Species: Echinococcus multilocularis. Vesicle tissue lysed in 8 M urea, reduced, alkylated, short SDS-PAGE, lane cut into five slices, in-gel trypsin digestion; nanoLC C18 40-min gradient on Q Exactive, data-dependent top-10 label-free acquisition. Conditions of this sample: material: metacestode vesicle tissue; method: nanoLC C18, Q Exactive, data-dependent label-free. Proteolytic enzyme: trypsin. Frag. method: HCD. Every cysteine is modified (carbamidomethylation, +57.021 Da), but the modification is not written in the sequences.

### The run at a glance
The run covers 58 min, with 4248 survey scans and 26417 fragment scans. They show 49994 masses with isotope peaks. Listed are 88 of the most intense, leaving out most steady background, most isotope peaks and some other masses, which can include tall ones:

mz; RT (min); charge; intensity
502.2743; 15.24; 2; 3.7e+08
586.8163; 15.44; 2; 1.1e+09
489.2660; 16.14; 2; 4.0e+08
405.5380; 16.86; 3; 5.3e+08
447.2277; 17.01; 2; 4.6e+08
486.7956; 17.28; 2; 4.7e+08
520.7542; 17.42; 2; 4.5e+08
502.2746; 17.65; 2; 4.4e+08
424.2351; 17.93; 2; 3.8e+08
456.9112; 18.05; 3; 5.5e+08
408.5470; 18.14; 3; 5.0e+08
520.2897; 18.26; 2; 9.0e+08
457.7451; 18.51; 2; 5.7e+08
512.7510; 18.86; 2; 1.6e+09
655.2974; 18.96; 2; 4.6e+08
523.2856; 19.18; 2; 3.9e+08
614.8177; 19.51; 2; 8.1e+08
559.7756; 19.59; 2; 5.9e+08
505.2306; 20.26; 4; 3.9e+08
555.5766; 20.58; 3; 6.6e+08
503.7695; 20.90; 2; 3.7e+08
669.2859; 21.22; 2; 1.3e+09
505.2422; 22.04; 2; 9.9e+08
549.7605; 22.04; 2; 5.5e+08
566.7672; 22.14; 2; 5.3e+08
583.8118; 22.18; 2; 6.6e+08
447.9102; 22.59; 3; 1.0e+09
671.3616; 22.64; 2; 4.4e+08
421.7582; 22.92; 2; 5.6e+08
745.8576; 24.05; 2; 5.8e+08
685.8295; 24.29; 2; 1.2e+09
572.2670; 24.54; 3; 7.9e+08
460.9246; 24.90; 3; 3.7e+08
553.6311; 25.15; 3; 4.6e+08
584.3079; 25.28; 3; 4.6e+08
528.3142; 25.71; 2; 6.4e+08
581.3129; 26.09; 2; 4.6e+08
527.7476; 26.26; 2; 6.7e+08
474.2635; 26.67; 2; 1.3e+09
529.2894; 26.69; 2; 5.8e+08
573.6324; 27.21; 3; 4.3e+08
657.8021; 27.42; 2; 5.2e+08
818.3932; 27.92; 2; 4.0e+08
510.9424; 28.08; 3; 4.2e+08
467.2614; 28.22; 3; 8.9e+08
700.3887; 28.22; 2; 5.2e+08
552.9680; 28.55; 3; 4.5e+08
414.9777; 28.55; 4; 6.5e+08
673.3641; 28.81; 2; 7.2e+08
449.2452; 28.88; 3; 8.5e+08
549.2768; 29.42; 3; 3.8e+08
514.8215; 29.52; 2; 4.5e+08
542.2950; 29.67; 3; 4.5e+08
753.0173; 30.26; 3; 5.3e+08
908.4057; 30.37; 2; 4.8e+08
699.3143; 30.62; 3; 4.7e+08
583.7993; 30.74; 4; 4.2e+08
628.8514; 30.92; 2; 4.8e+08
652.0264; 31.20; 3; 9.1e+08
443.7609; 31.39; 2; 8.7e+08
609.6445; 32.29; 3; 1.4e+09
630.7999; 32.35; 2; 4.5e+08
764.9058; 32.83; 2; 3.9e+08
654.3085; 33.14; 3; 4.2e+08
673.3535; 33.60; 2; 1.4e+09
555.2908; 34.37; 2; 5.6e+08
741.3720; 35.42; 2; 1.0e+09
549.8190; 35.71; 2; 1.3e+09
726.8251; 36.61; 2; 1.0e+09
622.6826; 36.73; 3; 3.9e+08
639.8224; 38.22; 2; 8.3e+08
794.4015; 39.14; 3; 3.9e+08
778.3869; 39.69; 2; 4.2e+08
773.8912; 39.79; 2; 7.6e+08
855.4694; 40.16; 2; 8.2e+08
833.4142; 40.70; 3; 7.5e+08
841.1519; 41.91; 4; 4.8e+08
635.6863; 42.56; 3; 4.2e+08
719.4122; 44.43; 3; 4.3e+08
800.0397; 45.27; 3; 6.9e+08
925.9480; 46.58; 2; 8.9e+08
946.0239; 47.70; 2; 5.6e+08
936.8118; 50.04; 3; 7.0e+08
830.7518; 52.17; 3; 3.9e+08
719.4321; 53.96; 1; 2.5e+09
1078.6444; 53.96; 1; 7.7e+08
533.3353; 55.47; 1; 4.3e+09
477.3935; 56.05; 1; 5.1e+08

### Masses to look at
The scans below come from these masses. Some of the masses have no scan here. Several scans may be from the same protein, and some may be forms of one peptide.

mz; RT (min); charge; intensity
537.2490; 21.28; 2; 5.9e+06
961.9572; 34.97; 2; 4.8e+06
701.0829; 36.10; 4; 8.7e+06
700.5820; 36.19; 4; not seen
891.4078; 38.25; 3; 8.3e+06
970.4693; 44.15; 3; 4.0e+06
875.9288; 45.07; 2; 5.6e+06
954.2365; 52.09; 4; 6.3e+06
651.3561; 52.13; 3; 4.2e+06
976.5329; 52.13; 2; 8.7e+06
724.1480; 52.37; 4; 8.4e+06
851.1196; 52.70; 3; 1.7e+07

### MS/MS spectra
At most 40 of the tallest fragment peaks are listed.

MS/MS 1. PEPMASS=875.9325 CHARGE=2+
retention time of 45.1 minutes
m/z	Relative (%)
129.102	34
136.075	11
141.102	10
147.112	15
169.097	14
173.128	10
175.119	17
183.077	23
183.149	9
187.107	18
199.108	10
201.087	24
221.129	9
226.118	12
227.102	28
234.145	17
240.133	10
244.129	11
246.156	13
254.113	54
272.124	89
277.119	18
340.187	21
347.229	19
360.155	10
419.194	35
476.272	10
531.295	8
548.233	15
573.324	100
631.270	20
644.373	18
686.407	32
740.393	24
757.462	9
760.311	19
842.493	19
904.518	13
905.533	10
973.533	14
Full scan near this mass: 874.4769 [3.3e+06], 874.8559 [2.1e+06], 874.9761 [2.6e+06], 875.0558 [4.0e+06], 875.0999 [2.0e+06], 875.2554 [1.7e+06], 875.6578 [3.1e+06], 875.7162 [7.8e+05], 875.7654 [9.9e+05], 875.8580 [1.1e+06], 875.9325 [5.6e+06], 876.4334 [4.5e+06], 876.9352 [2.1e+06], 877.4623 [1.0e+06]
Peaks accounted for: y(1) = 147.11 | y(2) = 234.15 | y(3) = 347.23 | y(4) = 476.27 | y(5) = 573.32 | y(6) = 686.41 | y(8) = 842.49 | y(9) = 973.53 | b(2) = 201.09 | b(3) = 272.12 | b(4) = 419.19 | b(5) = 548.23 | y(1)-H2O = 129.10 | b(2)-H2O = 183.08 | b(3)-H2O = 254.11 | b(6)-H2O = 631.27 | b(7)-H2O = 760.31 | a(3) = 244.13 | internal PE-CO = 199.11 | internal PE = 227.10 | internal FE = 277.12 | internal LPE = 340.19
Rank 1: (ac)-GTAFETEMGVLPELSK
Confidence: 0.99
Protein: ATP-dependent RNA helicase (EmuJ_000545600, A0A068Y0A4)

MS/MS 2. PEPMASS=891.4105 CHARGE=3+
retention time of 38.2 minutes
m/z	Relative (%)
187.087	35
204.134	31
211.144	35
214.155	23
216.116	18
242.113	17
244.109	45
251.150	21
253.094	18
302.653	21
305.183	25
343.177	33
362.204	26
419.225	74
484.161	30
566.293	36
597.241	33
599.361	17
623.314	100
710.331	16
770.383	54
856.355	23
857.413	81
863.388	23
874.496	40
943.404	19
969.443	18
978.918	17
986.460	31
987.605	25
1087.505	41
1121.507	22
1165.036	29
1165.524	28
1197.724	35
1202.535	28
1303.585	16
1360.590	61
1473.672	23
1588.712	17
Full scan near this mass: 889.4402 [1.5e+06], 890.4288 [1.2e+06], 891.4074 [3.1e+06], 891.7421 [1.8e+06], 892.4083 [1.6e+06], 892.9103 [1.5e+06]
Peaks accounted for: y(2) = 204.13 | y(3) = 305.18 | y(4) = 362.20 | y(5) = 419.23 | y(6) = 566.29 | y(7) = 623.31 | y(8) = 770.38 | y(9) = 857.41 | y(10) = 986.46 | y(11) = 1087.51 | y(12) = 1202.54 | y(13) = 1303.59 | y(14) = 1360.59 | y(15) = 1473.67 | y(16) = 1588.71 | y(17)²⁺ = 863.39 | y(18)²⁺ = 943.40 | y(19)²⁺ = 978.92 | y(22)²⁺ = 1121.51 | b(3) = 343.18 | internal GW = 244.11 | internal HD = 253.09 | internal ACHD = 484.16
Rank 1: VGWSTALACHDIGTDTESFGFGGTGK with an M+1 precursor
Confidence: 0.99
Protein: ATP-dependent RNA helicase (EmuJ_000545600, A0A068Y0A4)

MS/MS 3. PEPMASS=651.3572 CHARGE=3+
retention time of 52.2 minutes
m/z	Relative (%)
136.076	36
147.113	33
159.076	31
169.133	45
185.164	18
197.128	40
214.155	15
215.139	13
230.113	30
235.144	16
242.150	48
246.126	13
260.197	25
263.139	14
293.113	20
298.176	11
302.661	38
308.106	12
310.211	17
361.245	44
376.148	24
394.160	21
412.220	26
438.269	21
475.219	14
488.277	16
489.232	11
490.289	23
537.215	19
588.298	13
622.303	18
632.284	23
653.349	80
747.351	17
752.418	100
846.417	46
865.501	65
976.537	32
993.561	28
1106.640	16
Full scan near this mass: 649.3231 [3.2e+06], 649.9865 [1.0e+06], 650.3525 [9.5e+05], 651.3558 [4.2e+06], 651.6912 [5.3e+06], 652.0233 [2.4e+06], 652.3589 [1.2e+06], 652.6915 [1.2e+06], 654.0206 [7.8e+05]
Peaks accounted for: y(1) = 147.11 | y(2) = 260.20 | y(3) = 361.25 | y(4) = 490.29 | y(5) = 653.35 | y(6) = 752.42 | y(7) = 865.50 | y(8) = 993.56 | y(9) = 1106.64 | b(2) = 159.08 | b(3) = 230.11 | b(5) = 537.22 | b(7) = 747.35 | b(8) = 846.42 | y(8)-NH3 = 976.54 | y(8)-H2O²⁺ = 488.28 | b(6)-H2O = 632.28 | internal PV-CO = 169.13 | internal PV = 197.13 | internal IQ-CO = 214.16 | internal TL = 215.14 | internal VY-CO = 235.14 | internal IQ = 242.15 | internal VY = 263.14 | internal YE = 293.11 | internal FC = 308.11 | internal LPV = 310.21 | internal YET-H2O = 376.15 | internal YET = 394.16 | internal PVIQ = 438.27 | imm Y = 136.08
Rank 1: TGAFCLPVIQIVYETLK
Confidence: 0.99
Protein: ATP-dependent RNA helicase (EmuJ_000545600, A0A068Y0A4)

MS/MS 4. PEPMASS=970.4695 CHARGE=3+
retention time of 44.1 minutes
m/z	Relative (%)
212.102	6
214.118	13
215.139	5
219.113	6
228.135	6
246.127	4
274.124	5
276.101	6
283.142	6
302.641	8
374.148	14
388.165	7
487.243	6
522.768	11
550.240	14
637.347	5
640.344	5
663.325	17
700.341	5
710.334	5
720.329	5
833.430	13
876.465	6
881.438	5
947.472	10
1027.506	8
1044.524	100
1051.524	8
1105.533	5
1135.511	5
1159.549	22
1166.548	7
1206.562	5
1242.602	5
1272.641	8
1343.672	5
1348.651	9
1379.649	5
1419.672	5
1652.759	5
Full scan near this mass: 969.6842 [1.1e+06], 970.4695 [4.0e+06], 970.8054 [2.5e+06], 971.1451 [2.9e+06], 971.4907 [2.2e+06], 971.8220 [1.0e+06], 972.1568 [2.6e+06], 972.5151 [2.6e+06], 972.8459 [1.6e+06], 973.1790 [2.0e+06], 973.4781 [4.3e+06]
Peaks accounted for: y(4) = 550.24 | y(5) = 663.33 | y(7) = 833.43 | y(8) = 947.47 | y(9) = 1044.52 | y(9)²⁺ = 522.77 | y(10) = 1159.55 | y(11) = 1272.64 | y(12) = 1343.67 | y(19)²⁺ = 1105.53 | b(2) = 214.12 | b(3) = 374.15 | b(6) = 700.34 | b(12) = 1419.67 | b(12)²⁺ = 710.33 | y(9)-NH3 = 1027.51 | internal PN = 212.10 | internal AF = 219.11 | internal LN = 228.14 | internal CL-CO = 246.13 | internal CL = 274.12 | internal CLN = 388.17
Rank 1: NVCLNVFDRTEAFAIDPNGLLCQSR
Confidence: 0.99
Protein: ATP-dependent RNA helicase (EmuJ_000545600, A0A068Y0A4)

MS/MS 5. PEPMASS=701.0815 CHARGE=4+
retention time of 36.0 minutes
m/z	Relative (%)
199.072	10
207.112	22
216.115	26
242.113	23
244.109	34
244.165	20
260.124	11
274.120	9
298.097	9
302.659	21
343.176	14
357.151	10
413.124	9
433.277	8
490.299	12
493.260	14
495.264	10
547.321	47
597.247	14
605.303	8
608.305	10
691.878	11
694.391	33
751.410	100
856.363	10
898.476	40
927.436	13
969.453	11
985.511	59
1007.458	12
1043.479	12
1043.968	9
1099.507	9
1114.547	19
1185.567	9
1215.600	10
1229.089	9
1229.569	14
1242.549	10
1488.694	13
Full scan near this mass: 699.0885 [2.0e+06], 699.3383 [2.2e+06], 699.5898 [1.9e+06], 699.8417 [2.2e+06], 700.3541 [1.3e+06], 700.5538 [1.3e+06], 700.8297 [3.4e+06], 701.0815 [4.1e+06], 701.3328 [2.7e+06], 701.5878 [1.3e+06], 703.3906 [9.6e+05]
Peaks accounted for: y(4) = 433.28 | y(5) = 490.30 | y(6) = 547.32 | y(7) = 694.39 | y(8) = 751.41 | y(9) = 898.48 | y(10) = 985.51 | y(10)²⁺ = 493.26 | y(11) = 1114.55 | y(12) = 1215.60 | y(12)²⁺ = 608.31 | y(15) = 1488.69 | y(18)²⁺ = 927.44 | y(19)²⁺ = 1007.46 | y(21)²⁺ = 1099.51 | y(23)²⁺ = 1185.57 | b(3) = 343.18 | internal GW-CO = 216.12 | internal STA-H2O = 242.11 | internal GW = 244.11 | internal STA = 260.12 | internal WS = 274.12 | internal CH = 298.10 | internal CHD = 413.12
Rank 1: VGWSTALACHDIGTDTESFGFGGTGKK with an M+2 precursor
Confidence: 0.99
Protein: ATP-dependent RNA helicase (EmuJ_000545600, A0A068Y0A4)

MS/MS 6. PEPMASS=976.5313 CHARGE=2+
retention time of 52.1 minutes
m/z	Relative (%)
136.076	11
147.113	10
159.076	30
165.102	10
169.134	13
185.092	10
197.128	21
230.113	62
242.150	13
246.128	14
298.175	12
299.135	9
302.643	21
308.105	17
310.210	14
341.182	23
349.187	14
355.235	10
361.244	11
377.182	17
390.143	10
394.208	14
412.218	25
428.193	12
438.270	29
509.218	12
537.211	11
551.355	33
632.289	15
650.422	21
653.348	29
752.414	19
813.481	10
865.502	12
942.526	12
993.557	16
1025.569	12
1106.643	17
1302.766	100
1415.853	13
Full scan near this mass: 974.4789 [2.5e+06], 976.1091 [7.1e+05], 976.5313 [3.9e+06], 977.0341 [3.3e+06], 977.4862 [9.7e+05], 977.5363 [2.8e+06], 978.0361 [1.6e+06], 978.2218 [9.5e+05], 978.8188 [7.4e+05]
The same neutral mass as scan 3, at another charge and at about the same time. Shared peaks include scan 3's b(5), y(1), y(3), y(5), y(6), y(7), y(8) and y(9).
Peaks accounted for: y(1) = 147.11 | y(3) = 361.24 | y(5) = 653.35 | y(6) = 752.41 | y(7) = 865.50 | y(8) = 993.56 | y(9) = 1106.64 | y(11) = 1302.77 | y(12) = 1415.85 | b(2) = 159.08 | b(3) = 230.11 | b(4) = 377.18 | b(5) = 537.21 | b(6)-H2O = 632.29 | a(4) = 349.19 | a(5) = 509.22 | internal PV-CO = 169.13 | internal PV = 197.13 | internal IQ = 242.15 | internal FC = 308.11 | internal LPV = 310.21 | internal IQI = 355.24 | internal PVIQ = 438.27 | internal PVIQI = 551.36 | internal PVIQIV = 650.42 | imm Y = 136.08
Rank 1: TGAFCLPVIQIVYETLK
Confidence: 0.99
Protein: ATP-dependent RNA helicase (EmuJ_000545600, A0A068Y0A4)

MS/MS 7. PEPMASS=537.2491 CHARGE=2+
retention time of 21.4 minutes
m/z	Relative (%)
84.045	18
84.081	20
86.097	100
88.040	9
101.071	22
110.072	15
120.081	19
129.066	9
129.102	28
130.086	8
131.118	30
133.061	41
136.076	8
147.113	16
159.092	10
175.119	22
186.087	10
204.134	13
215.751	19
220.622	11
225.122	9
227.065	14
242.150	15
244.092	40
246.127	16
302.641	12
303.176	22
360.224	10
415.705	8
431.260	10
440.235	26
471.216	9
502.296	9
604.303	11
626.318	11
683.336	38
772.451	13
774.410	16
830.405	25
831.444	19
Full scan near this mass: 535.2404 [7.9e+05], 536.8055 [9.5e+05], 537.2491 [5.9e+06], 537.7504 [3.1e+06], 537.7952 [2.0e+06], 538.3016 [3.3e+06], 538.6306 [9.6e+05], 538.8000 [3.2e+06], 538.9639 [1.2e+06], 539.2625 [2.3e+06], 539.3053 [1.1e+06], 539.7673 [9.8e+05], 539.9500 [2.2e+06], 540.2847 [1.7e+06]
Peaks accounted for: y(1) = 175.12 | y(3) = 303.18 | y(4) = 440.24 | y(4)²⁺ = 220.62 | y(5) = 626.32 | y(6) = 683.34 | y(7) = 830.41 | y(7)²⁺ = 415.71 | b(2) = 244.09 | y(8)-NH3²⁺ = 471.22 | b(2)-NH3 = 227.07 | a(1) = 88.04 | imm Q-NH3 = 84.05 | imm Q = 101.07 | imm H = 110.07 | imm F = 120.08 | imm W = 159.09
Rank 1: DQFGWHGAR
Confidence: 0.99
Protein: ATP-dependent RNA helicase (EmuJ_000545600, A0A068Y0A4)

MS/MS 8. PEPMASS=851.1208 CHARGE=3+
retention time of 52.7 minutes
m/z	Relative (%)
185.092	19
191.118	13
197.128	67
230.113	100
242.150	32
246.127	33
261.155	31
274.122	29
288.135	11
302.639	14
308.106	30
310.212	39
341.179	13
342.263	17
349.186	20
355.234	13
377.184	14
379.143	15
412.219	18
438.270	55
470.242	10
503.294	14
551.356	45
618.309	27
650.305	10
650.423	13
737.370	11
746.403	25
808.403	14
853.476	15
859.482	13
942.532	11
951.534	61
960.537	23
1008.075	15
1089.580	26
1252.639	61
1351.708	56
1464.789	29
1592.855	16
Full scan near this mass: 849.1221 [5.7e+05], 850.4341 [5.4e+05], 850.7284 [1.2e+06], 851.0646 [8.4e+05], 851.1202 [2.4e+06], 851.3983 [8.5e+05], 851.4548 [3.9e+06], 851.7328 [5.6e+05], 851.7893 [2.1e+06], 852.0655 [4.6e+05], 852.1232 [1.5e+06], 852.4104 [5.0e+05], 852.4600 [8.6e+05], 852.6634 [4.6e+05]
Relative to scan 3, the neutral mass is about 599.29 Da heavier. Shared peaks include scan 3's b(3). Shifted by that mass: that scan's y(1) to 746.40 (y(7) here), y(2) to 859.48 (y(8) here), y(3) to 960.54 (y(9) here), y(4) to 1089.58 (y(10) here), y(5) to 1252.64 (y(11) here).
Peaks accounted for: y(3) = 261.16 | y(6) = 618.31 | y(7) = 746.40 | y(8) = 859.48 | y(9) = 960.54 | y(10) = 1089.58 | y(11) = 1252.64 | y(12) = 1351.71 | y(13) = 1464.79 | y(14) = 1592.86 | y(15)²⁺ = 853.48 | y(17)²⁺ = 951.53 | y(18)²⁺ = 1008.08 | b(3) = 230.11 | b(4) = 377.18 | y(9)-H2O = 942.53 | a(4) = 349.19 | internal PV = 197.13 | internal IQ = 242.15 | internal CL-CO = 246.13 | internal CL = 274.12 | internal FC = 308.11 | internal LPV = 310.21 | internal IQI = 355.23 | internal AFC = 379.14 | internal PVIQ = 438.27 | internal CLPV = 470.24 | internal PVIQI = 551.36 | internal PVIQIV = 650.42
Rank 1: TGAFCLPVIQIVYETLKDLEGGK
Confidence: 0.99
Protein: ATP-dependent RNA helicase (EmuJ_000545600, A0A068Y0A4)

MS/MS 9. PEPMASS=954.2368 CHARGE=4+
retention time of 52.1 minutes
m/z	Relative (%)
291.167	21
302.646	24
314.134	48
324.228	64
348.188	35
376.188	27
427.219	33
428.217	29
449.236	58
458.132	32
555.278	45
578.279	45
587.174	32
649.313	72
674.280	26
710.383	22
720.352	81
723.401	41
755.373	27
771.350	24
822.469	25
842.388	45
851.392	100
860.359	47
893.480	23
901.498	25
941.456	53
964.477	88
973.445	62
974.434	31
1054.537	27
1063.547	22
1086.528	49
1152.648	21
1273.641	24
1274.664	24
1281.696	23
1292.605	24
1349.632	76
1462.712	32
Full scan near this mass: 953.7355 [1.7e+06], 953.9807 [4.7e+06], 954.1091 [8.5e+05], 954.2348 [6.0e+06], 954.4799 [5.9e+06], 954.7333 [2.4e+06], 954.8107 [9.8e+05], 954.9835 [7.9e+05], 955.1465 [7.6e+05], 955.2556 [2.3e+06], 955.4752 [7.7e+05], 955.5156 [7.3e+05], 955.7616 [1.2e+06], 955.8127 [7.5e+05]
Peaks accounted for: y(3) = 291.17 | y(4) = 348.19 | y(5) = 449.24 | y(6) = 578.28 | y(7) = 649.31 | y(8) = 720.35 | y(9) = 851.39 | y(10) = 964.48 | y(11) = 1063.55 | y(14) = 1292.61 | y(15) = 1349.63 | y(16) = 1462.71 | y(19)²⁺ = 893.48 | b(4) = 428.22 | b(6) = 674.28 | b(7) = 860.36 | b(8) = 973.45 | b(9) = 1086.53 | internal PTD = 314.13 | internal ILP = 324.23 | internal LPTD = 427.22 | internal PTDIQ = 555.28
Rank 1: AVQEMDWILPTDIQSEAVPLILGGGDVLMAAETGSGK with an M+2 precursor
Confidence: 0.98
Protein: ATP-dependent RNA helicase (EmuJ_000545600, A0A068Y0A4)

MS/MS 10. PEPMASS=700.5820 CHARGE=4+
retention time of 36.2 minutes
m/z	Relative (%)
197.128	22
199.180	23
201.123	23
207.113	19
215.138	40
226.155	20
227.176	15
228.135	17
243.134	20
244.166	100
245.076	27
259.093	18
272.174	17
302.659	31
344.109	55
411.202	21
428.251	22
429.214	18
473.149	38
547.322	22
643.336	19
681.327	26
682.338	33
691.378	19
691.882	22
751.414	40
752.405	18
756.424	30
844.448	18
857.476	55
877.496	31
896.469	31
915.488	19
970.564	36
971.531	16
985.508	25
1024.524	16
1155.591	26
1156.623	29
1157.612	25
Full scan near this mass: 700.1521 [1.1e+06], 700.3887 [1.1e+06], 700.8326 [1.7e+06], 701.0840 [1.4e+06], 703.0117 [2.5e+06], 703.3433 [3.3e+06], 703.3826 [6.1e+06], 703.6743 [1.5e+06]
Peaks accounted for: y(6) = 547.32 | y(8) = 751.41 | y(10) = 985.51
Rank 1: VGWSTALACHDIGTDTESFGFGGTGKK
Confidence: 0.60
Protein: ATP-dependent RNA helicase (EmuJ_000545600, A0A068Y0A4), if the peptide is right

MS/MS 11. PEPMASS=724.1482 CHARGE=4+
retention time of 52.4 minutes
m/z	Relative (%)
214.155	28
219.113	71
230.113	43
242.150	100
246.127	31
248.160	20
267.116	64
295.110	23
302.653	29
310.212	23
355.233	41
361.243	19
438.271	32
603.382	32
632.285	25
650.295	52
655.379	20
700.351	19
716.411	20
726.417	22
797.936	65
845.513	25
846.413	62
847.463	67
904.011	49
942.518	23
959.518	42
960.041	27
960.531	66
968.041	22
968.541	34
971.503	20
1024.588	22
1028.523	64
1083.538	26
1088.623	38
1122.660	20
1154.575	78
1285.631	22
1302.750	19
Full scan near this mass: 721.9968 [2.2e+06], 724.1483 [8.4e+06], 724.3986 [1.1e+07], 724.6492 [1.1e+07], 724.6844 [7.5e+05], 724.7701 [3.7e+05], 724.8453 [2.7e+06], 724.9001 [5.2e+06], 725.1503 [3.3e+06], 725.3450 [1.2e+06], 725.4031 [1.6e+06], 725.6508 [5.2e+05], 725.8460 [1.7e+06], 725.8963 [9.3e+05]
Against scan 8, this peptide measures about 342.22 Da heavier. Shared peaks include that scan's b(3). Moved by the same mass, divided by the ion's charge: that scan's y(3) to 603.38 (y(6) here), y(6) to 960.53 (y(9) here), y(7) to 1088.62 (y(10) here), y(9) to 1302.75 (y(12) here), y(15)²⁺ to 1024.59 (y(18)²⁺ here).
Peaks accounted for: y(2) = 248.16 | y(3) = 361.24 | y(6) = 603.38 | y(8) = 845.51 | y(9) = 960.53 | y(10) = 1088.62 | y(12) = 1302.75 | y(13)²⁺ = 716.41 | y(14)²⁺ = 797.94 | y(15)²⁺ = 847.46 | y(16)²⁺ = 904.01 | y(17)²⁺ = 968.04 | y(18)²⁺ = 1024.59 | y(20)²⁺ = 1122.66 | b(3) = 230.11 | b(6) = 650.30 | b(8) = 846.41 | y(9)-H2O = 942.52 | b(6)-H2O = 632.29 | internal IQ-CO = 214.16 | internal AF = 219.11 | internal IQ = 242.15 | internal LPV = 310.21 | internal IQI = 355.23 | internal PVIQ = 438.27 | y(17)²⁺ M+1 = 968.54
Rank 1: TGAFCLPVIQIVYETLKDLEGGKLTK
Confidence: 0.99
Protein: ATP-dependent RNA helicase (EmuJ_000545600, A0A068Y0A4)

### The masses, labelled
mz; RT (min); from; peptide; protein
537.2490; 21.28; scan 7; DQFGWHGAR; ATP-dependent RNA helicase (A0A068Y0A4)
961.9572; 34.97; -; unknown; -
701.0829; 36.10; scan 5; VGWSTALACHDIGTDTESFGFGGTGKK with an M+2 precursor; ATP-dependent RNA helicase (A0A068Y0A4)
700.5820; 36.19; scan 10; VGWSTALACHDIGTDTESFGFGGTGKK (uncertain); ATP-dependent RNA helicase (A0A068Y0A4), if the peptide is right
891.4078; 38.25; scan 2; VGWSTALACHDIGTDTESFGFGGTGK with an M+1 precursor; ATP-dependent RNA helicase (A0A068Y0A4)
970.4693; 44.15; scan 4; NVCLNVFDRTEAFAIDPNGLLCQSR; ATP-dependent RNA helicase (A0A068Y0A4)
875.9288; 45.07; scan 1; (ac)-GTAFETEMGVLPELSK; ATP-dependent RNA helicase (A0A068Y0A4)
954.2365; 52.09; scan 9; AVQEMDWILPTDIQSEAVPLILGGGDVLMAAETGSGK with an M+2 precursor; ATP-dependent RNA helicase (A0A068Y0A4)
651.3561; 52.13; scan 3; TGAFCLPVIQIVYETLK; ATP-dependent RNA helicase (A0A068Y0A4)
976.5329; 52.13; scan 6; TGAFCLPVIQIVYETLK; ATP-dependent RNA helicase (A0A068Y0A4)
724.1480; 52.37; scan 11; TGAFCLPVIQIVYETLKDLEGGKLTK; ATP-dependent RNA helicase (A0A068Y0A4)
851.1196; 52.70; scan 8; TGAFCLPVIQIVYETLKDLEGGK; ATP-dependent RNA helicase (A0A068Y0A4)

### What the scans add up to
- Scans 1, 2, 3, 4, 5, 6, 7, 8, 9 and 11: 9 peptides of ATP-dependent RNA helicase (EmuJ_000545600, A0A068Y0A4). These scans cover residues 2-80, 92-125 and 150-176 of its 744 residues. Scan 10 may belong here too.